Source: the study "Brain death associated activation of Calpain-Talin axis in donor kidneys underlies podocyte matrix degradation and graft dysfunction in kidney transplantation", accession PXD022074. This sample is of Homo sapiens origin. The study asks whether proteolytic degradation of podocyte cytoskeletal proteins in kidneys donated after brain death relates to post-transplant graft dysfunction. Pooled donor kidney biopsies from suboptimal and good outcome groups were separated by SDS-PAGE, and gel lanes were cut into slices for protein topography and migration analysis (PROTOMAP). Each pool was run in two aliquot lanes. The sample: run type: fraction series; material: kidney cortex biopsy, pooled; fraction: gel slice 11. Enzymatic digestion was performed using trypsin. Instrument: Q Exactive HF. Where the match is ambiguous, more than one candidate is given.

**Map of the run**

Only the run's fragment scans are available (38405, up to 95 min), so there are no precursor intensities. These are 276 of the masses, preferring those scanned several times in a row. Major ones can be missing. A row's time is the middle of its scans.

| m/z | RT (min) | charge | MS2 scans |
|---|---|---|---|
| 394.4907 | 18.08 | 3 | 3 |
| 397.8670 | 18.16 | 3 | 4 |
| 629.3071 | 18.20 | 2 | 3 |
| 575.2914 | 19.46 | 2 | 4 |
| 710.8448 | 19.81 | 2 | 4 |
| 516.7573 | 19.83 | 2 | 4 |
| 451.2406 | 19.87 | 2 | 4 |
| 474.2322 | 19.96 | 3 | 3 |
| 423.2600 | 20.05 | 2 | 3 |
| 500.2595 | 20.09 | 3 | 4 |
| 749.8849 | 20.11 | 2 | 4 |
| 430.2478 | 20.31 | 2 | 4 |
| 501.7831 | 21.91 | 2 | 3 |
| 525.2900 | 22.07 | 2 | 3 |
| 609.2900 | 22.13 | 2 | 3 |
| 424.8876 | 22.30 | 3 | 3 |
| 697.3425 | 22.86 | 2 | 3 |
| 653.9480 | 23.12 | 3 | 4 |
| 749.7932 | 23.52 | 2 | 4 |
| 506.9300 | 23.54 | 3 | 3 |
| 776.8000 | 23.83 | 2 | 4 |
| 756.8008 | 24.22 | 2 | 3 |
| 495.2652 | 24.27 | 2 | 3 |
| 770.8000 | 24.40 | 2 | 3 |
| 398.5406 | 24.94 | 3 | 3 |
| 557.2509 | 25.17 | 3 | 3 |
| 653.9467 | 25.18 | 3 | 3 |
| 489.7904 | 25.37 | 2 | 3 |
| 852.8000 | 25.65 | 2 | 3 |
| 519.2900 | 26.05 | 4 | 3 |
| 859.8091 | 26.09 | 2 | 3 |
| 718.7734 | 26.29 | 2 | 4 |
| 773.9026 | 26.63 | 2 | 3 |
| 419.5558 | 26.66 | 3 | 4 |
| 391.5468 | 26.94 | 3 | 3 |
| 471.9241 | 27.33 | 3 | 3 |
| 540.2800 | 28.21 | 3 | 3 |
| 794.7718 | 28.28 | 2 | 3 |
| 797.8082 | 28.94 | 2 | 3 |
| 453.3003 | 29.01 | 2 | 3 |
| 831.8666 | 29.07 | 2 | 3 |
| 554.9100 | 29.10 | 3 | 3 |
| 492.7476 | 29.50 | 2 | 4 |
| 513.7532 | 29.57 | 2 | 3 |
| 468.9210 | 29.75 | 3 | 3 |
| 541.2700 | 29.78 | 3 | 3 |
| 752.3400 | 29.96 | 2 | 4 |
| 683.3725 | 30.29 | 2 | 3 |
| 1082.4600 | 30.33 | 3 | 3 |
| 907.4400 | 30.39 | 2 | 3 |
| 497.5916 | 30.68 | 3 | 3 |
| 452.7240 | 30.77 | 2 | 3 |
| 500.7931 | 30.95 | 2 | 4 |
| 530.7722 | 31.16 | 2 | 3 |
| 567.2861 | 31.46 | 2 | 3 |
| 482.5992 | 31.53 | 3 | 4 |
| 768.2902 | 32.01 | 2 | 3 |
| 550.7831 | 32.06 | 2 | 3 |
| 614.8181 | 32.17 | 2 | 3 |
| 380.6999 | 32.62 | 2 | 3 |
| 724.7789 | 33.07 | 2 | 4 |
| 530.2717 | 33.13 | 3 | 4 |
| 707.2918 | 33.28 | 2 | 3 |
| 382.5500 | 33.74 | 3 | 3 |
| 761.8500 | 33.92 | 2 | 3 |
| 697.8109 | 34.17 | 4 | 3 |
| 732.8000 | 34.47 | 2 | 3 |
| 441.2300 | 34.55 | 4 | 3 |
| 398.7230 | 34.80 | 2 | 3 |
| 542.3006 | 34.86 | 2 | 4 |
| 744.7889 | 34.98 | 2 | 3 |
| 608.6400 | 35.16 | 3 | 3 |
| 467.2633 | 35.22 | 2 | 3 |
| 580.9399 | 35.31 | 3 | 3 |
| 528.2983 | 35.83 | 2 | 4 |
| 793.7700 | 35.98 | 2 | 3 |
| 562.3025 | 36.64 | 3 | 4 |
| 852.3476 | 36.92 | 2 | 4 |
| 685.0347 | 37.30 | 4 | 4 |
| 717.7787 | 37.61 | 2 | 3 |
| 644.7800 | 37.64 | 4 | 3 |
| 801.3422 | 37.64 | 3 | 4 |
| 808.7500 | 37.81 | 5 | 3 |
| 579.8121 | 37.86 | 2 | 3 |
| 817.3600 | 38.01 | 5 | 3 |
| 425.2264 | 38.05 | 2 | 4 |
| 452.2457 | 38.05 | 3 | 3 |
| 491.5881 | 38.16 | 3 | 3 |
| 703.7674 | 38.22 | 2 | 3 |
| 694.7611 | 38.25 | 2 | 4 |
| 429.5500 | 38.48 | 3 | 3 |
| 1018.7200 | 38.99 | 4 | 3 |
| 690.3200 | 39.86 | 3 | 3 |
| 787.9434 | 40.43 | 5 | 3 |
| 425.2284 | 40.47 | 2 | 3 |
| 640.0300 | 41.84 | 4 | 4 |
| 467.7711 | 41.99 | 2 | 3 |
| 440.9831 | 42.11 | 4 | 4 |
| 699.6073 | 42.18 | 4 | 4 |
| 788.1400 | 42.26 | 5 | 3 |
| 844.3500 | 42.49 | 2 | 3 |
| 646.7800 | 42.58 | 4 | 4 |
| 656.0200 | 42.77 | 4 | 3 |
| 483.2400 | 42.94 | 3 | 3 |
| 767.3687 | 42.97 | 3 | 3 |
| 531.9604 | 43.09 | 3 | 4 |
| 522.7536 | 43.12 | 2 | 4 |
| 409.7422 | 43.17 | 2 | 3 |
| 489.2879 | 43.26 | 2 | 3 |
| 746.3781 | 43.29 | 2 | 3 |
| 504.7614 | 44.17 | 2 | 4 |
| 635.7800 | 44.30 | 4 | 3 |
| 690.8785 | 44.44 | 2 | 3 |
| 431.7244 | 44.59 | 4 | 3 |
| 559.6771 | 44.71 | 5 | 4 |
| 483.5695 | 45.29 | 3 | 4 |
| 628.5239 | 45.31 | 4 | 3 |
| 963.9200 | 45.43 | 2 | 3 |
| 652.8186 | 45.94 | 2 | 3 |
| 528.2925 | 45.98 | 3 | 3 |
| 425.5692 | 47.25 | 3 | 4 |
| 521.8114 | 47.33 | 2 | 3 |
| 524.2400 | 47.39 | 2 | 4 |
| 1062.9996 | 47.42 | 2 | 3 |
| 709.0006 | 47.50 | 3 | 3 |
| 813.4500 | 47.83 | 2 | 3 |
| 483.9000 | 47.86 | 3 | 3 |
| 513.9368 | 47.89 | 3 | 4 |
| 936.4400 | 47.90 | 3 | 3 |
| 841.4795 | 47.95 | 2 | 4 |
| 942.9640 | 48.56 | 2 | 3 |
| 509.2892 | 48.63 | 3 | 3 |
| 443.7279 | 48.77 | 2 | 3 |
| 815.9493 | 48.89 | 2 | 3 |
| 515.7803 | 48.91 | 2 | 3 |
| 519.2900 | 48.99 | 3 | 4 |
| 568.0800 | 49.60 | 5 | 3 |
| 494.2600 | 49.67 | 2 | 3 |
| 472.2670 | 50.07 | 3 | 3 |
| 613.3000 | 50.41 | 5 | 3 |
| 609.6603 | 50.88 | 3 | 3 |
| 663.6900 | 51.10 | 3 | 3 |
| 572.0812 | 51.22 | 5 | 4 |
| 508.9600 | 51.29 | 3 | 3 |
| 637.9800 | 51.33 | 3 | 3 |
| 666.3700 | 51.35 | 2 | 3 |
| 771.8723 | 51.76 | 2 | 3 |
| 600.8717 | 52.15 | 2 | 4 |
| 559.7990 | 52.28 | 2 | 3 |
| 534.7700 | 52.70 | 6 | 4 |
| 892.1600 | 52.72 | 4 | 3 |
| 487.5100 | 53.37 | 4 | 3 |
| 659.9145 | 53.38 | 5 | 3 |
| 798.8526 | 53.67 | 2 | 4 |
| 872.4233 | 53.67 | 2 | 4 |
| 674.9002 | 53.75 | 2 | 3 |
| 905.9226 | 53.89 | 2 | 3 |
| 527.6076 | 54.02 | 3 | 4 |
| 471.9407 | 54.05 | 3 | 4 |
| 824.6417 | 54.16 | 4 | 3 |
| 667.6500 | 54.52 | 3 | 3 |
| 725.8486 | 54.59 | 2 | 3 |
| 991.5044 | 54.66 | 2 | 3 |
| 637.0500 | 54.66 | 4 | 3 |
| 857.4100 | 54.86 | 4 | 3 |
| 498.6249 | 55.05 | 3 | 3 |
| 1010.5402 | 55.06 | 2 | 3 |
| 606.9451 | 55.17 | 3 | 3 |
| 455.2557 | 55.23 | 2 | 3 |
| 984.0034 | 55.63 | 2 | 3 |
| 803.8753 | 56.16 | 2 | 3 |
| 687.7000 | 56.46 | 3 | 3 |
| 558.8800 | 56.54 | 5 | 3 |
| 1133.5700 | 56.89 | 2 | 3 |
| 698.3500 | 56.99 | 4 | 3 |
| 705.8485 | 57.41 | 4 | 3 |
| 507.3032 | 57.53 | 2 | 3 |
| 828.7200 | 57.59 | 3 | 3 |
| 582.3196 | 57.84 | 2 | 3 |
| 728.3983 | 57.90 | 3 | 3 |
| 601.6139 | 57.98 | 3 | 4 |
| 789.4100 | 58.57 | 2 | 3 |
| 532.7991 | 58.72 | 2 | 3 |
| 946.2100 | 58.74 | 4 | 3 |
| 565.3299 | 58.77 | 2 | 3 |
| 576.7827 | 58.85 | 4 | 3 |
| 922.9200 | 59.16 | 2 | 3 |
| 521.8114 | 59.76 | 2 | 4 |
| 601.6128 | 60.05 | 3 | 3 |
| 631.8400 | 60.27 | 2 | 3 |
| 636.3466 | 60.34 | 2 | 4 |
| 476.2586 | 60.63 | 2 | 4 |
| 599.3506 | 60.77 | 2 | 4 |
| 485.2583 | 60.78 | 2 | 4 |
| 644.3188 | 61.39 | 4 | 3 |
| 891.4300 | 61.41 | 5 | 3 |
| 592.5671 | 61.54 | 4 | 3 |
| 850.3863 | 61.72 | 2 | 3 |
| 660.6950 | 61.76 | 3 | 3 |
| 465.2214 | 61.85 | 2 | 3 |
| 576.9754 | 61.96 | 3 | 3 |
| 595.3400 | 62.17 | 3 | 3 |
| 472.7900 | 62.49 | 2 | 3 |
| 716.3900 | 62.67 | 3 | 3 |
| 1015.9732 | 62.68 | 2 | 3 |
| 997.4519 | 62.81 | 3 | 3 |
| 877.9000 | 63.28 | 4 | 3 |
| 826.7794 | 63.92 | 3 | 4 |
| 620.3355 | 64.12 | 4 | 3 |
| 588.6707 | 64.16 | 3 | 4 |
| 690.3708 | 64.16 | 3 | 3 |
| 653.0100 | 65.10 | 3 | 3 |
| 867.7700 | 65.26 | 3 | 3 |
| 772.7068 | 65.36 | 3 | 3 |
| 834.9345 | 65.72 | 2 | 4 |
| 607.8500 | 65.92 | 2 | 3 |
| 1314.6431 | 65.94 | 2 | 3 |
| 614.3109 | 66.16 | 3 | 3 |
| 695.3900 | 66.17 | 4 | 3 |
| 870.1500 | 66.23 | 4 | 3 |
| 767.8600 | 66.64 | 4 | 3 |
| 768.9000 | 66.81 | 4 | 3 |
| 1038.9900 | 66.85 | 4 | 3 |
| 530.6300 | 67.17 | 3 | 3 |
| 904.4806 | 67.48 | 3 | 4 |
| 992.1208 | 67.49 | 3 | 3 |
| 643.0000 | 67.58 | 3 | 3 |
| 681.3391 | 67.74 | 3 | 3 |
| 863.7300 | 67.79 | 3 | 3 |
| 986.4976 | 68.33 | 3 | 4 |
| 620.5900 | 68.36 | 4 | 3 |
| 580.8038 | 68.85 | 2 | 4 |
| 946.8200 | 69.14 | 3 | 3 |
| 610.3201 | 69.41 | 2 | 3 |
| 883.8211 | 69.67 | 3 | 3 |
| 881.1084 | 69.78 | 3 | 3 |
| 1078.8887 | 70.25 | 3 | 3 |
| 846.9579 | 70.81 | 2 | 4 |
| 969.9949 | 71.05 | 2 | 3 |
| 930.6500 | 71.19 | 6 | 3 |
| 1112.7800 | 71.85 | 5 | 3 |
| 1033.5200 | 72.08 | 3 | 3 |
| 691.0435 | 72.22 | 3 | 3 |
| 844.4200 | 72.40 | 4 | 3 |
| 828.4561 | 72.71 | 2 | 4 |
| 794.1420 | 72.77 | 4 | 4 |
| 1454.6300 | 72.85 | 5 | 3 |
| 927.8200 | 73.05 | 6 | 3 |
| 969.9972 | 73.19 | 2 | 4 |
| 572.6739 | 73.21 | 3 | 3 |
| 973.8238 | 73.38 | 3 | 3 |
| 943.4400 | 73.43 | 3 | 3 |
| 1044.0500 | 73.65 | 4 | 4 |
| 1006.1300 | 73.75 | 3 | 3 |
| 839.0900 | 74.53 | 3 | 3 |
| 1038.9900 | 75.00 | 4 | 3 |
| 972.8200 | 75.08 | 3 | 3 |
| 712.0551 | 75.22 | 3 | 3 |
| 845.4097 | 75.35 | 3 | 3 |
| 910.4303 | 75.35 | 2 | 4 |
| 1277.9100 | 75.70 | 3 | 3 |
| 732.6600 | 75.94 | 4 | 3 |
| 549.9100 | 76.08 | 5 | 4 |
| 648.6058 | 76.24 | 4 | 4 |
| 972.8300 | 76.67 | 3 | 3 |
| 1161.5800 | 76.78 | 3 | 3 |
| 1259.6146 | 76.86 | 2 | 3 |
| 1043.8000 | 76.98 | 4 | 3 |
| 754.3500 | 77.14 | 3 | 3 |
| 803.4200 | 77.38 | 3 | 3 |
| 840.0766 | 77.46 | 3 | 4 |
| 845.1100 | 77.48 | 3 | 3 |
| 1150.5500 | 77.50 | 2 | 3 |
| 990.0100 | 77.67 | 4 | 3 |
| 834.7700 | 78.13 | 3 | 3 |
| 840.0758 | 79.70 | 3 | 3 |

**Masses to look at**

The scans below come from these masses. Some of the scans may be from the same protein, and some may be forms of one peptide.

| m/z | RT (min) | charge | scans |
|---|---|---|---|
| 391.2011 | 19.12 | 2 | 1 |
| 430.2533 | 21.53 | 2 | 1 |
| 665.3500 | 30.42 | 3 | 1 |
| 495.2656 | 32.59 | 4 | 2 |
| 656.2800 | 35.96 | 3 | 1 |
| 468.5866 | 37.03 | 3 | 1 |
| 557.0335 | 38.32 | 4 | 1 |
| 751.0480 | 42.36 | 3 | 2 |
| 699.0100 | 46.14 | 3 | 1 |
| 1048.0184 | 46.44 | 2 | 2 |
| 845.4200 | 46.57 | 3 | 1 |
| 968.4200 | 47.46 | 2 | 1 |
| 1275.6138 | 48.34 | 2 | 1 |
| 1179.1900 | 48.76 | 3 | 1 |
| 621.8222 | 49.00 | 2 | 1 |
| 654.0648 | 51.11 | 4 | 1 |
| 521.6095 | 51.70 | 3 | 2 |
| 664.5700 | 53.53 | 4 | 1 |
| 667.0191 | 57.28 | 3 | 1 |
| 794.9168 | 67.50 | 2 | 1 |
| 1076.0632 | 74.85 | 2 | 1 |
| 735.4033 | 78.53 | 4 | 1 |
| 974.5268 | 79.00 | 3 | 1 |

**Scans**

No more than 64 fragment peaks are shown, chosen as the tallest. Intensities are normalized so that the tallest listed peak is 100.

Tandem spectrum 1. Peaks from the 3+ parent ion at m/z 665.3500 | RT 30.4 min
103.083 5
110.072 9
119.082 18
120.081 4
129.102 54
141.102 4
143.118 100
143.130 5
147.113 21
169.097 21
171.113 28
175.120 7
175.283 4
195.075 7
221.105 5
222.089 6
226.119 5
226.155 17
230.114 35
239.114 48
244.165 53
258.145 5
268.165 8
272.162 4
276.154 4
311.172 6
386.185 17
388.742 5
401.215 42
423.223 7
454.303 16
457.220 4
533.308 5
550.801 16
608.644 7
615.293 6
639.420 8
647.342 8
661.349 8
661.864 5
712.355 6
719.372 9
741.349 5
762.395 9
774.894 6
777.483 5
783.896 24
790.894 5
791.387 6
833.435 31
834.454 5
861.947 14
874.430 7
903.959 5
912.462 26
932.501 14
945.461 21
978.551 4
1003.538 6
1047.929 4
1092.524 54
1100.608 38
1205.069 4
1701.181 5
Explained peaks:
- y1, 147.113
- y2, 244.165
- y4, 454.303
- y6, 639.420
- y7 2+, 388.742
- y8, 978.551
- y11 2+, 661.864
- y12 2+, 719.372
- y13 2+, 783.896
- y14 2+, 833.435
- y15 2+, 861.947
- y16 2+, 912.462
- y16 3+, 608.644
- b2, 171.113
- b3, 272.162
- y1-H2O, 129.102
- y2-H2O, 226.155
- y13-H2O 2+, 774.894
- y16-NH3 2+, 903.959
- b4-H2O, 311.172
- a2, 143.118
- int. TGV, 258.145
- imm. H, 110.072
Suggested sequence: GITGVEDKESW[Oxidation]HGKPLPK
Est. probability: 75%
From: Transketolase (TKT, P29401), if the peptide is right

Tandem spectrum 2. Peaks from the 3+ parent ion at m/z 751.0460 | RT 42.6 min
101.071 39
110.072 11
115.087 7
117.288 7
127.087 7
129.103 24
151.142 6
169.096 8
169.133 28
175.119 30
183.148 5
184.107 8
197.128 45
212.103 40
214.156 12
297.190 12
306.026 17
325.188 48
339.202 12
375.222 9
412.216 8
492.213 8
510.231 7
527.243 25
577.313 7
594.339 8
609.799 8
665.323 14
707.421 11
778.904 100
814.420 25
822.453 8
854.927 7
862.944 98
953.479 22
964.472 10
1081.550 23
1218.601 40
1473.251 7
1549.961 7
Explained peaks:
- y1, 175.119
- y4, 594.339
- y5, 707.421
- y6, 822.453
- y7, 953.479
- y8, 1081.550
- y9, 1218.601
- y9 2+, 609.799
- y12 2+, 778.904
- y13 2+, 814.420
- y14 2+, 862.944
- b2, 197.128
- b3, 325.188
- b4, 412.216
- b5, 527.243
- y4-NH3, 577.313
- y10-NH3 2+, 665.323
- a2, 169.133
- a3, 297.190
- int. PA, 169.096
- int. PLQ, 339.202
- imm. Q, 101.071
- imm. H, 110.072
Suggested sequence: [Delta:H(2)C(2)]-LGQSDPAPLQHQMDIYQKR
Est. probability: 90%
From: Transketolase (TKT, P29401)

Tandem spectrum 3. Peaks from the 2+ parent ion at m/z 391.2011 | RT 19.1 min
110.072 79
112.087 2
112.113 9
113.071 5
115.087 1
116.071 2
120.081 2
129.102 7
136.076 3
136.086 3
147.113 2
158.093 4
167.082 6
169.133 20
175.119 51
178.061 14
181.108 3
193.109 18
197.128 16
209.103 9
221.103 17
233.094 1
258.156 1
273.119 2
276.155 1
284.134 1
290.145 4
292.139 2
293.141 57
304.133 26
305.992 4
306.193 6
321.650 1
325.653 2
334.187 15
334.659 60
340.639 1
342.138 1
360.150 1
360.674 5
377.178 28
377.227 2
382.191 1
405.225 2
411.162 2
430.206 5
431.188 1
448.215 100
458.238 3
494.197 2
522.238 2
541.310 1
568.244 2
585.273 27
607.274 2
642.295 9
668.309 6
Explained peaks:
- y1, 175.119
- y2, 290.145
- y3, 377.178
- y4, 448.215
- y5, 585.273
- y5 2+, 293.141
- y6, 642.295
- y6 2+, 321.650
- b2, 197.128
- b3, 334.187
- b4, 405.225
- y1-NH3, 158.093
- y2-NH3, 273.119
- y3-NH3, 360.150
- y4-H2O, 430.206
- y4-NH3, 431.188
- y5-NH3, 568.244
- y5-H2O 2+, 284.134
- a1, 112.113
- a2, 169.133
- a3, 306.193
- a4, 377.227
- int. HA-CO, 181.108
- int. HA, 209.103
- int. HASD, 411.162
- imm. H, 110.072
- imm. R-NH3, 112.087
Suggested sequence: [Delta:H(2)C(2)]-LGHASDR
Est. probability: 85%
From: Transketolase (TKT, P29401)

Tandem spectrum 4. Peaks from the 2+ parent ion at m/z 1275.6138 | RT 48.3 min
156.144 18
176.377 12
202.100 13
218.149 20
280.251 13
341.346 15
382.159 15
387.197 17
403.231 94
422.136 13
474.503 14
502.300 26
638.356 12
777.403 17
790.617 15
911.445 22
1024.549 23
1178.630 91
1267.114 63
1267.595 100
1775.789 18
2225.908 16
Explained peaks:
- y2, 218.149
- y4, 403.231
- y5, 502.300
- b3, 387.197
- b8, 911.445
- b9, 1024.549
- p-NH3 2+, 1267.114
Suggested sequence: [Acetyl]-TSRPENAIIYNNNEDFQVGQAK
Est. probability: 35%
From: Transketolase (TKT, P29401), if the peptide is right

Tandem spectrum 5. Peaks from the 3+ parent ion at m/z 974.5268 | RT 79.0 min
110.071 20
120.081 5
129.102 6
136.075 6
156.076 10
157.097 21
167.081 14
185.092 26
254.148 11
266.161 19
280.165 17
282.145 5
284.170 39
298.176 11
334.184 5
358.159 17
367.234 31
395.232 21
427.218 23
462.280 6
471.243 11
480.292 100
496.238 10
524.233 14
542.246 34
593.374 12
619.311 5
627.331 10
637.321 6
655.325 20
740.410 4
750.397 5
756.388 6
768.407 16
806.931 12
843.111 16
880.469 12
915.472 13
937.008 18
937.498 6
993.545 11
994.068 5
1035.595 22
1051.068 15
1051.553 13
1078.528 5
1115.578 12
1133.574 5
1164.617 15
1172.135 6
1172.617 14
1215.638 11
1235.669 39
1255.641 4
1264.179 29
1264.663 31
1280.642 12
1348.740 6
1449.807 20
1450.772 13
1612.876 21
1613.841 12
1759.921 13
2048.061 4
Explained peaks:
- y2, 284.170
- y4, 480.292
- y5, 593.374
- y9, 1035.595
- y10, 1164.617
- y11, 1235.669
- y12, 1348.740
- y13, 1449.807
- y14, 1612.876
- y14 2+, 806.931
- y15, 1759.921
- y15 2+, 880.469
- y16 2+, 937.008
- y17 2+, 993.545
- y18 2+, 1051.068
- y19 2+, 1115.578
- y20 2+, 1172.135
- y21 2+, 1215.638
- y22 2+, 1264.179
- b3, 282.145
- b4, 395.232
- y1-H2O, 129.102
- y2-H2O, 266.161
- y4-H2O, 462.280
- y22-NH3 2+, 1255.641
- a3, 254.148
- a4, 367.234
- int. PS-CO, 157.097
- int. PS-H2O, 167.081
- int. PS, 185.092
- int. LPS-H2O, 280.165
- int. LPS, 298.176
- int. PVH, 334.184
- int. LED, 358.159
- int. PSLE, 427.218
- int. LEDL, 471.243
- int. PSLED, 542.246
- int. PSLEDL, 655.325
- imm. H, 110.071
- imm. F, 120.081
- imm. Y, 136.075
Suggested sequence: [Gln->pyro-Glu]-QGLLPSLEDLLFYTIAEGQEKIPVHK
Est. probability: 99%
From: Glutaminase kidney isoform, mitochondrial (GLS, O94925)

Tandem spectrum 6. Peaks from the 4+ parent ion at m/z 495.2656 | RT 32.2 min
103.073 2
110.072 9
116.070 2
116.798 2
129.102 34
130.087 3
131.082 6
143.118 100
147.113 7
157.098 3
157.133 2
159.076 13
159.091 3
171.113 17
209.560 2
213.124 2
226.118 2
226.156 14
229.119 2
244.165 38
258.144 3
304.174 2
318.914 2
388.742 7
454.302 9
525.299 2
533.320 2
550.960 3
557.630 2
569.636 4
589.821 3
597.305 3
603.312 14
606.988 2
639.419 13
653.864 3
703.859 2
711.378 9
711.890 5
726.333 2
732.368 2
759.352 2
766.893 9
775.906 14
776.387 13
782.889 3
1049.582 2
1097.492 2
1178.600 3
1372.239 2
Explained peaks:
- y1, 147.113
- y2, 244.165
- y4, 454.302
- y6, 639.419
- y7 2+, 388.742
- y9, 1049.582
- y9 2+, 525.299
- y10 2+, 589.821
- y11 2+, 653.864
- y12 2+, 711.378
- y13 2+, 775.906
- y15 3+, 569.636
- y16 3+, 603.312
- b2, 171.113
- y1-H2O, 129.102
- y1-NH3, 130.087
- y2-H2O, 226.156
- y13-H2O 2+, 766.893
- a2, 143.118
- int. TG-CO, 131.082
- int. GV, 157.098
- int. TG, 159.076
- int. VE, 229.119
- int. KE, 258.144
- imm. H, 110.072
- imm. W, 159.091
Suggested sequence: GITGVEDKESWHGKPLPK
Est. probability: 99%
From: Transketolase (TKT, P29401)

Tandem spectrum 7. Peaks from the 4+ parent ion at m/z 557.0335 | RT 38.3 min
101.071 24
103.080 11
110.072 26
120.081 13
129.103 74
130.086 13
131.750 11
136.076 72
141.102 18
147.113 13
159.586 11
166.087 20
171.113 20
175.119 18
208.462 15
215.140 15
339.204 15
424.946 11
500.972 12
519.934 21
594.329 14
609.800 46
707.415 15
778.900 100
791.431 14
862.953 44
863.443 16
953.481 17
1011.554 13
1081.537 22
Relative to scan 2, the neutral mass is about 26.01 Da lighter. Recurring here: that scan's y1, y4, y5, y7, y8, y9 2+, y12 2+ and y14 2+. Shifted by that mass: scan 2's b2 to 171.113.
Explained peaks:
- y1, 175.119
- y4, 594.329
- y5, 707.415
- y7, 953.481
- y8, 1081.537
- y9 2+, 609.800
- y12 2+, 778.900
- y14 2+, 862.953
- b2, 171.113
- imm. Q, 101.071
- imm. H, 110.072
- imm. Y, 136.076
Suggested sequence: LGQSDPAPLQHQMDIYQKR
Est. probability: 99%
From: Transketolase (TKT, P29401)

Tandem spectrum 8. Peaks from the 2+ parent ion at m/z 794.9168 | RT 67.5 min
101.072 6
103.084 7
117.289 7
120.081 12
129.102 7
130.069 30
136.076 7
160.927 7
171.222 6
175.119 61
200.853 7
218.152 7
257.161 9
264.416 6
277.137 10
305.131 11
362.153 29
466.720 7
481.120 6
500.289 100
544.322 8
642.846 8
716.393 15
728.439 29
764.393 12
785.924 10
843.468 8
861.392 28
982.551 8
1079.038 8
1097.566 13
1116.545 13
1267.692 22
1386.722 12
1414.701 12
Explained peaks:
- y1, 175.119
- y5, 544.322
- y7, 728.439
- y8, 843.468
- y9 2+, 500.289
- y12 2+, 642.846
- y13 2+, 716.393
- b2, 305.131
- b3, 362.153
- b7, 861.392
- b8 2+, 466.720
- b10, 1116.545
- b13, 1414.701
- y2-NH3, 257.161
- y9-NH3, 982.551
- y10-NH3, 1097.566
- y12-NH3, 1267.692
- a1, 130.069
- a2, 277.137
- a13, 1386.722
- p-H2O 2+, 785.924
- imm. Q, 101.072
- imm. F, 120.081
Suggested sequence: [Delta:H(2)C(2)]-MFGIDRDAIAQAVR
Est. probability: 85%
From: Transketolase (TKT, P29401)

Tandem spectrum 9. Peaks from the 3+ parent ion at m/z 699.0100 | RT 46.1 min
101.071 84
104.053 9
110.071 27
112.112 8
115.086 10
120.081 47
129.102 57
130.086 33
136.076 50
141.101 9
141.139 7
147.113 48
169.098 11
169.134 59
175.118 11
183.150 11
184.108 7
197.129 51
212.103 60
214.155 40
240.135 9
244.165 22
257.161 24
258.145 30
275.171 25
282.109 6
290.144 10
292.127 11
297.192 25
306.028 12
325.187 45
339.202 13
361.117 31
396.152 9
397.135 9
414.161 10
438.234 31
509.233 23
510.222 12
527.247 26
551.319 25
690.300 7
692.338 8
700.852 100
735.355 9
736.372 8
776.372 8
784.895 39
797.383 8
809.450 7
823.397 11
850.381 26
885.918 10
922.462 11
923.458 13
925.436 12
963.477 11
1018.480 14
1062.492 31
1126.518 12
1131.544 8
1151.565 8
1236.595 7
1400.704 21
Compared with scan 2, the neutral mass is about 156.11 Da lighter. The peaks in common include that scan's b2, b3 and b5. Moved by the same mass: scan 2's y4 to 438.234 (y3 here), y5 to 551.319 (y4 here), y7 to 797.383 (y6 here), y8 to 925.436 (y7 here), y9 to 1062.492 (y8 here).
Explained peaks:
- y1, 147.113
- y2, 275.171
- y3, 438.234
- y4, 551.319
- y6, 797.383
- y7, 925.436
- y8, 1062.492
- y11, 1400.704
- y11 2+, 700.852
- y12 2+, 736.372
- y13 2+, 784.895
- y15 2+, 885.918
- b2, 197.129
- b3, 325.187
- b5, 527.247
- y1-H2O, 129.102
- y1-NH3, 130.086
- y2-H2O, 257.161
- y2-NH3, 258.145
- y11-NH3 2+, 692.338
- y13-NH3 2+, 776.372
- b5-H2O, 509.233
- b5-NH3, 510.222
- a1, 112.112
- a2, 169.134
- a3, 297.192
- int. PA-CO, 141.101
- int. PA, 169.098
- int. YQ, 292.127
- int. PLQ, 339.202
- int. PLQHQM, 735.355
- imm. Q, 101.071
- imm. M, 104.053
- imm. H, 110.071
- imm. Y, 136.076
Suggested sequence: [Delta:H(2)C(2)]-LGQSDPAPLQHQMDIYQK
Est. probability: 90%
From: Transketolase (TKT, P29401)

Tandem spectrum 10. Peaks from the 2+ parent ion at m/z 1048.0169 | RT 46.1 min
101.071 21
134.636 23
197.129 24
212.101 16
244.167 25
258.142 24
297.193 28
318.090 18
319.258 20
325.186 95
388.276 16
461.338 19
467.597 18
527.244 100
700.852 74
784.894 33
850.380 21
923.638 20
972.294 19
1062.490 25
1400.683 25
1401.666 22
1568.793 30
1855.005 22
Explained peaks:
- y8, 1062.490
- y11, 1400.683
- y11 2+, 700.852
- y13, 1568.793
- y13 2+, 784.894
- b2, 197.129
- b3, 325.186
- b5, 527.244
- y2-NH3, 258.142
- a3, 297.193
- imm. Q, 101.071
Suggested sequence: [Delta:H(2)C(2)]-LGQSDPAPLQHQMDIYQK
Est. probability: 40%
From: Transketolase (TKT, P29401), if the peptide is right

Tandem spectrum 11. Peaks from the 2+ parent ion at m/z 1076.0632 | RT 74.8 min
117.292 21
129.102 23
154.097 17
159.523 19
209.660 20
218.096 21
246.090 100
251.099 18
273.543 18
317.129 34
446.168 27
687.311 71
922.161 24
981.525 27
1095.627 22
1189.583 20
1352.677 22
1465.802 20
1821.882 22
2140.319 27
Explained peaks:
- y8, 981.525
- b2, 246.090
- b3, 317.129
- b4, 446.168
- b6, 687.311
- y1-H2O, 129.102
- a2, 218.096
Suggested sequence: NMAEQIIQEIYSQIQSKK
Est. probability: 90%
From: Transketolase (TKT, P29401)

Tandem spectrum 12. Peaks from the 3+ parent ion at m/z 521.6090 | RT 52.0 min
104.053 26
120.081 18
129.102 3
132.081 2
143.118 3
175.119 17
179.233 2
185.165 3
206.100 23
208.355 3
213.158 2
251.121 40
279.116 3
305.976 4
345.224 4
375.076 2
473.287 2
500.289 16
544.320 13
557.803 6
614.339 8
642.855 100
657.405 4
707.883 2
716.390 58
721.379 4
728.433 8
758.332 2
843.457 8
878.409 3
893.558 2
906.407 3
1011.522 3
Compared with scan 8, this peptide measures about 26.01 Da lighter. Shared peaks include that scan's y1, y5, y7, y8, y9 2+, y12 2+ and y13 2+. Shifted by that mass: scan 8's b2 to 279.116.
Explained peaks:
- y1, 175.119
- y3, 345.224
- y4, 473.287
- y5, 544.320
- y6, 657.405
- y7, 728.433
- y8, 843.457
- y9 2+, 500.289
- y10 2+, 557.803
- y11 2+, 614.339
- y12 2+, 642.855
- y13 2+, 716.390
- b2, 279.116
- b8, 906.407
- y13-NH3 2+, 707.883
- a2, 251.121
- imm. M, 104.053
- imm. F, 120.081
Suggested sequence: MFGIDRDAIAQAVR
Est. probability: 99%
From: Transketolase (TKT, P29401)

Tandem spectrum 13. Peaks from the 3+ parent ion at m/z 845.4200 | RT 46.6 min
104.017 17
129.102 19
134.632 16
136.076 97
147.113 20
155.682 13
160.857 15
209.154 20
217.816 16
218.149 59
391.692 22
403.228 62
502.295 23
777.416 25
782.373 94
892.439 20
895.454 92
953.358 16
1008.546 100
Explained peaks:
- y1, 147.113
- y2, 218.149
- y4, 403.228
- y5, 502.295
- y7, 777.416
- y8, 892.439
- b7, 782.373
- b7 2+, 391.692
- b8, 895.454
- b9, 1008.546
- y1-H2O, 129.102
- imm. Y, 136.076
Suggested sequence: [Delta:H(2)C(2)]-TSRPENAIIYNNNEDFQVGQAK
Est. probability: 35%
From: Transketolase (TKT, P29401), if the peptide is right

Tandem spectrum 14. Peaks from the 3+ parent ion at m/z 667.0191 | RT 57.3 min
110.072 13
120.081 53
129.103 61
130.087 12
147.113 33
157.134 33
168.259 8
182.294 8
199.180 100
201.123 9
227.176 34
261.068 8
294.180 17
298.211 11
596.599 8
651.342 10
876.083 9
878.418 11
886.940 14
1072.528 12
Explained peaks:
- y1, 147.113
- y2, 294.180
- y9, 1072.528
- y11 2+, 651.342
- y16 2+, 886.940
- b2, 227.176
- b3, 298.211
- y1-H2O, 129.103
- y1-NH3, 130.087
- y16-NH3 2+, 878.418
- a2, 199.180
- imm. F, 120.081
Suggested sequence: IIALDGDTKNSTFSEIFK
Est. probability: 90%
From: Transketolase (TKT, P29401)

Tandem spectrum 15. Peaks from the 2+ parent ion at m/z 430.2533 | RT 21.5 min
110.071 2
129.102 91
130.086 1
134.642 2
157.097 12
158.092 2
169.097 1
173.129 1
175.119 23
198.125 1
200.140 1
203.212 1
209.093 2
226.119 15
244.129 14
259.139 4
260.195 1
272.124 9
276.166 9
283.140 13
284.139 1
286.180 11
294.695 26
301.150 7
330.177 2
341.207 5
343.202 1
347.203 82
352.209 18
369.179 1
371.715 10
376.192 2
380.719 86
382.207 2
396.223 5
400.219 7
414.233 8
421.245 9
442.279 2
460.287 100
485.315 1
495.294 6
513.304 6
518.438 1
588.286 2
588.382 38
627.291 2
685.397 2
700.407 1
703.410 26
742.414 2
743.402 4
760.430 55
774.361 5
Explained peaks:
- y1, 175.119
- y2, 276.166
- y3, 347.203
- y4, 460.287
- y5, 588.382
- y5 2+, 294.695
- y6, 703.410
- y6 2+, 352.209
- y7, 760.430
- y7 2+, 380.719
- b2, 157.097
- b3, 272.124
- b4, 400.219
- b5, 513.304
- y1-NH3, 158.092
- y2-NH3, 259.139
- y3-NH3, 330.177
- y4-H2O, 442.279
- y5-NH3 2+, 286.180
- y7-H2O, 742.414
- y7-NH3, 743.402
- y7-H2O 2+, 371.715
- b4-H2O, 382.207
- b5-H2O, 495.294
- a2, 129.102
- a3, 244.129
- p-H2O 2+, 421.245
- int. GDK, 301.150
- int. GDKI, 414.233
Suggested sequence: VGDKIATR
Est. probability: 99%
From: Transketolase (TKT, P29401) (or a close relative)

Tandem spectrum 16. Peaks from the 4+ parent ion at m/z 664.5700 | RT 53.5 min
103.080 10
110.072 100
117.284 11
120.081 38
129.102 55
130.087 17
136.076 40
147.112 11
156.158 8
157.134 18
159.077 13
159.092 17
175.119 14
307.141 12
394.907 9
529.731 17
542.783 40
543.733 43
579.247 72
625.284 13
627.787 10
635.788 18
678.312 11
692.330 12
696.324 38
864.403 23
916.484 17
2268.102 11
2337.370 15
Explained peaks: no ion series assigned
Suggested sequence: none found

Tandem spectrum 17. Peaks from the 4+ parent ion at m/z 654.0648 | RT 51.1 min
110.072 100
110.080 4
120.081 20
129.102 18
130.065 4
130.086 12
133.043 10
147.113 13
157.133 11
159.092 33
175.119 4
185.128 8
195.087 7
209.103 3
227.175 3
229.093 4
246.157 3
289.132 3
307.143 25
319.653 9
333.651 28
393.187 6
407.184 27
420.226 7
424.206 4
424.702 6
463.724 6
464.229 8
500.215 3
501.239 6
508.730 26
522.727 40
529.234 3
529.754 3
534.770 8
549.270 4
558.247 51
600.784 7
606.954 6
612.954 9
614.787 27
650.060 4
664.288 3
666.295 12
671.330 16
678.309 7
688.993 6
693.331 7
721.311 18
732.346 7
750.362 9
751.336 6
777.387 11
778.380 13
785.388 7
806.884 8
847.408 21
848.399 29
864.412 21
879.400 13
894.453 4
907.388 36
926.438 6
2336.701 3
Explained peaks:
- y1, 147.113
- y2, 307.143
- y3, 420.226
- y4, 549.270
- y5, 678.309
- y6, 777.387
- y7, 864.412
- y8 2+, 501.239
- y9 2+, 529.754
- y12 2+, 693.331
- b5, 664.288
- b6, 721.311
- b7, 907.388
- b8 2+, 522.727
- b9 2+, 558.247
- b10 2+, 614.787
- b11 2+, 671.330
- b13 2+, 778.380
- b14 2+, 806.884
- b16 3+, 612.954
- b18 3+, 688.993
- y1-H2O, 129.102
- y1-NH3, 130.086
- y2-H2O, 289.132
- int. AI-CO, 157.133
- int. AI, 185.128
- int. GH, 195.087
- int. HA, 209.103
- int. II, 227.175
- imm. H, 110.072
- imm. F, 120.081
- imm. C(cam), 133.043
- imm. W, 159.092
Suggested sequence: RC[Carbamidomethyl]EAFGWHAIIVDGHSVEELC[Carbamidomethyl]K
Est. probability: 99%
From: Transketolase (TKT, P29401)

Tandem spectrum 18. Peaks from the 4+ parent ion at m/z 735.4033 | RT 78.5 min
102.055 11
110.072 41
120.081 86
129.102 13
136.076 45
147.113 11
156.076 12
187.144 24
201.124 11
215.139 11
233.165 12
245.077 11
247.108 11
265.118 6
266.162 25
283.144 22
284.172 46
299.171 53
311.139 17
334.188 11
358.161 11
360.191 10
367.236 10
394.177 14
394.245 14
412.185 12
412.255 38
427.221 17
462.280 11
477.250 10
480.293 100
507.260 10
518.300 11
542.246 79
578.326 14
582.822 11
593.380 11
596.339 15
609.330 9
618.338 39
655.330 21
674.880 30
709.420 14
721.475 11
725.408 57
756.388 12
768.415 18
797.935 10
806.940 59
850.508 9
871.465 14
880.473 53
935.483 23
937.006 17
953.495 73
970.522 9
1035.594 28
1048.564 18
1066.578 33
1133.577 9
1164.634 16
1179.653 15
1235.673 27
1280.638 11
Against scan 5, the neutral mass is about 17.03 Da heavier. Shared peaks include that scan's y4, y5, y9, y10, y11, y14 2+, y15 2+ and y16 2+. Shifted by that mass: scan 5's b3 to 299.171, b4 to 412.255.
Explained peaks:
- y1, 147.113
- y2, 284.172
- y4, 480.293
- y5, 593.380
- y6, 721.475
- y7, 850.508
- y9, 1035.594
- y9 2+, 518.300
- y10, 1164.634
- y10 2+, 582.822
- y11, 1235.673
- y11 2+, 618.338
- y12 2+, 674.880
- y13 2+, 725.408
- y14 2+, 806.940
- y15 2+, 880.473
- y16 2+, 937.006
- b3, 299.171
- b4, 412.255
- b6, 596.339
- b7, 709.420
- b9, 953.495
- b10, 1066.578
- b11, 1179.653
- y1-H2O, 129.102
- y2-H2O, 266.162
- y4-H2O, 462.280
- y11-H2O 2+, 609.330
- y14-H2O 2+, 797.935
- y15-H2O 2+, 871.465
- b4-H2O, 394.245
- b6-H2O, 578.326
- b9-H2O, 935.483
- b10-H2O, 1048.564
- int. TI-CO, 187.144
- int. SL, 201.124
- int. TI, 215.139
- int. ED, 245.077
- int. YT-H2O, 247.108
- int. YT, 265.118
- int. FY-CO, 283.144
- int. FY, 311.139
- int. PVH, 334.188
- int. LED, 358.161
- int. FYT-H2O, 394.177
- int. FYT, 412.185
- int. PSLE, 427.221
- int. PSLED, 542.246
- int. PSLEDL, 655.330
- imm. E, 102.055
- imm. H, 110.072
- imm. F, 120.081
- imm. Y, 136.076
Suggested sequence: QGLLPSLEDLLFYTIAEGQEKIPVHK
Est. probability: 99%
From: Glutaminase kidney isoform, mitochondrial (GLS, O94925)

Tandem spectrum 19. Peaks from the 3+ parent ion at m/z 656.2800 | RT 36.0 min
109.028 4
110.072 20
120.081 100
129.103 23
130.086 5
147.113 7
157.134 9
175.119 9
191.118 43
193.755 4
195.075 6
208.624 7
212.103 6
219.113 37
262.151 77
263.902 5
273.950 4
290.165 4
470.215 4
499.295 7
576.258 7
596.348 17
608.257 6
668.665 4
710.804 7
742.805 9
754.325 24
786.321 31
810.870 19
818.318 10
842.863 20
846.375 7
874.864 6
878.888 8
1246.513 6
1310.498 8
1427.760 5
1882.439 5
Explained peaks:
- y1, 175.119
- y2, 262.151
- y7 2+, 470.215
- y9 2+, 608.257
- y13 2+, 818.318
- y14 2+, 874.864
- b2, 219.113
- y9-CH4SO 2+, 576.258
- y13-CH4SO 2+, 786.321
- y14-CH4SO 2+, 842.863
- a2, 191.118
- imm. F, 120.081
Suggested sequence: FALSAM[Oxidation]DM[Oxidation]EQRDYDSR
Est. probability: 90%
From: Glutaminase kidney isoform, mitochondrial (GLS, O94925)

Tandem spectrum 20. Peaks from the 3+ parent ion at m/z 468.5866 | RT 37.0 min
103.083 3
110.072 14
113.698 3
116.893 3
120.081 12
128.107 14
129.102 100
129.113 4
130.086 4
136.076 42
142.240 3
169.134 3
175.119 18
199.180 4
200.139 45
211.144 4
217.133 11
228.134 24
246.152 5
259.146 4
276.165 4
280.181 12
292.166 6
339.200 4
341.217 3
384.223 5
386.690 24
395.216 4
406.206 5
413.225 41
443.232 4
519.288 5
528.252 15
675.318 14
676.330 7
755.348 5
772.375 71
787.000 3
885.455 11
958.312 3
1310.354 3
Explained peaks:
- y1, 175.119
- y2, 276.165
- y3, 413.225
- y4, 528.252
- y5, 675.318
- y6, 772.375
- y6 2+, 386.690
- y7, 885.455
- y7 2+, 443.232
- b2, 292.166
- b3, 406.206
- b4, 519.288
- y3-H2O, 395.216
- y6-NH3, 755.348
- int. NI-CO, 200.139
- int. LP, 211.144
- int. NI, 228.134
- int. NIL, 341.217
- imm. H, 110.072
- imm. F, 120.081
- imm. R, 129.113
- imm. Y, 136.076
Suggested sequence: YKNILPFDHTR
Est. probability: 99%
From: Tyrosine-protein phosphatase non-receptor type 11 (PTPN11, Q06124)

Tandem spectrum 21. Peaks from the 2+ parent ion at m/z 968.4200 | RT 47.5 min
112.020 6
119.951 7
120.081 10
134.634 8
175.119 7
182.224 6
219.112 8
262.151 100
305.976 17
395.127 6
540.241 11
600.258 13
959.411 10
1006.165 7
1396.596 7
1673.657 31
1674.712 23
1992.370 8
Explained peaks:
- y1, 175.119
- y2, 262.151
- y4, 540.241
- y9 2+, 600.258
- b2, 219.112
- p-NH3 2+, 959.411
- imm. F, 120.081
Suggested sequence: FALSAMDMEQRDYDSR as its M+1 isotope
Est. probability: 90%
From: Glutaminase kidney isoform, mitochondrial (GLS, O94925)

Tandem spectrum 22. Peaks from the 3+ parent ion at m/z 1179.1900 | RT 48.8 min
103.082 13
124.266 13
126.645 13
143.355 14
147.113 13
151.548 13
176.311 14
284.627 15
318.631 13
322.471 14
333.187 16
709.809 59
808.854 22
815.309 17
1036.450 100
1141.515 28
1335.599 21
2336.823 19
Explained peaks:
- y3, 333.187
- y12 2+, 709.809
- y14 2+, 808.854
- y18 2+, 1036.450
- y20 2+, 1141.515
Suggested sequence: YSLADQTSGDQSPLPPC[Carbamidomethyl]TPTPPC[Carbamidomethyl]AEMREDSAR as its M+1 isotope
Est. probability: 50%
Runners-up: YSLADQTSGDQ[Deamidated]SPLPPC[Carbamidomethyl]TPTPPC[Carbamidomethyl]AEMREDSAR - 5%
Deamidation and a 13C precursor both add about 1 Da.
From: Tyrosine-protein phosphatase non-receptor type 11 (PTPN11, Q06124), if the peptide is right

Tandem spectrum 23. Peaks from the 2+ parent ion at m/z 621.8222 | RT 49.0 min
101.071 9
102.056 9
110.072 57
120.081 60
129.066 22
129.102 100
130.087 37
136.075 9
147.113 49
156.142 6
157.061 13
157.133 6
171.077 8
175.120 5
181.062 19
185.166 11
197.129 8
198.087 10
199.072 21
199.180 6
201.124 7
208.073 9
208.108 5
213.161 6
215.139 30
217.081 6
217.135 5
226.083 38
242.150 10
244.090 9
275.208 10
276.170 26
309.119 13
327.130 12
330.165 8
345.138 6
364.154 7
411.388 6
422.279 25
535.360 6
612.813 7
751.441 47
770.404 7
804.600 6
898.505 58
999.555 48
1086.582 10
Explained peaks:
- y1, 147.113
- y2, 275.208
- y3, 422.279
- y4, 535.360
- y6, 751.441
- y7, 898.505
- y8, 999.555
- y9, 1086.582
- b1, 157.061
- b2, 244.090
- b3, 345.138
- y1-H2O, 129.102
- y1-NH3, 130.087
- b2-H2O, 226.083
- b3-H2O, 327.130
- a1, 129.066
- p-H2O 2+, 612.813
- int. SE-H2O, 199.072
- int. SE, 217.081
- int. FK, 276.170
- int. SEI, 330.165
- int. FSE, 364.154
- imm. E, 102.056
- imm. F, 120.081
Suggested sequence: [Acetyl]-NSTFSEIFKK
Est. probability: 90%
From: Transketolase (TKT, P29401)

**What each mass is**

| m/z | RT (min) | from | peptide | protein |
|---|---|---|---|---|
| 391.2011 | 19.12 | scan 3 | [Delta:H(2)C(2)]-LGHASDR | TKT |
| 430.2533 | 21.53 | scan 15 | VGDKIATR | TKT (or a close relative) |
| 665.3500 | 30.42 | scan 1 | GITGVEDKESW[Oxidation]HGKPLPK (uncertain) | TKT, if the peptide is right |
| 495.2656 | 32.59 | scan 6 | GITGVEDKESWHGKPLPK | TKT |
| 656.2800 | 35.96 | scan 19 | FALSAM[Oxidation]DM[Oxidation]EQRDYDSR | GLS |
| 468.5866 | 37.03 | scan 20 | YKNILPFDHTR | PTPN11 |
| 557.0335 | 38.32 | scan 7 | LGQSDPAPLQHQMDIYQKR | TKT |
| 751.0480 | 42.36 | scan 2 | [Delta:H(2)C(2)]-LGQSDPAPLQHQMDIYQKR | TKT |
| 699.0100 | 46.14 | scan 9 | [Delta:H(2)C(2)]-LGQSDPAPLQHQMDIYQK | TKT |
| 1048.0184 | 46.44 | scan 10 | [Delta:H(2)C(2)]-LGQSDPAPLQHQMDIYQK (only a guess) | TKT, if the peptide is right |
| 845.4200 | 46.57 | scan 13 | [Delta:H(2)C(2)]-TSRPENAIIYNNNEDFQVGQAK (only a guess) | TKT, if the peptide is right |
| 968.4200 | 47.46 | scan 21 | FALSAMDMEQRDYDSR as its M+1 isotope | GLS |
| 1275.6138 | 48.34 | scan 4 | [Acetyl]-TSRPENAIIYNNNEDFQVGQAK (only a guess) | TKT, if the peptide is right |
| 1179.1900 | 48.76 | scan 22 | YSLADQTSGDQSPLPPC[Carbamidomethyl]TPTPPC[Carbamidomethyl]AEMREDSAR as its M+1 isotope (only a guess) | PTPN11, if the peptide is right |
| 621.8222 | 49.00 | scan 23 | [Acetyl]-NSTFSEIFKK | TKT |
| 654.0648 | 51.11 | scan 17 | RC[Carbamidomethyl]EAFGWHAIIVDGHSVEELC[Carbamidomethyl]K | TKT |
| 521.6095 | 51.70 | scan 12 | MFGIDRDAIAQAVR | TKT |
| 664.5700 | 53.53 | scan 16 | not assigned | - |
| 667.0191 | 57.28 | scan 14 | IIALDGDTKNSTFSEIFK | TKT |
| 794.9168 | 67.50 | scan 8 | [Delta:H(2)C(2)]-MFGIDRDAIAQAVR | TKT |
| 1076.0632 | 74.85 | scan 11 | NMAEQIIQEIYSQIQSKK | TKT |
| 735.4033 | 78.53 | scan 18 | QGLLPSLEDLLFYTIAEGQEKIPVHK | GLS |
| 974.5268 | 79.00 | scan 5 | [Gln->pyro-Glu]-QGLLPSLEDLLFYTIAEGQEKIPVHK | GLS |

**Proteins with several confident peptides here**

- Scans 2, 3, 6, 7, 8, 9, 11, 12, 14, 15, 17 and 23: 10 peptides of Transketolase (TKT, P29401). These scans cover residues 187-226, 247-282, 311-318, 328-353 and 604-617 of its 623 residues. 1 of the peptides could also come from a close relative. Scans 1, 4, 10 and 13 may belong here too.
- Scans 5, 18, 19 and 21: 2 peptides of Glutaminase kidney isoform, mitochondrial (GLS, O94925). These scans cover residues 133-158 and 572-587 of its 669 residues.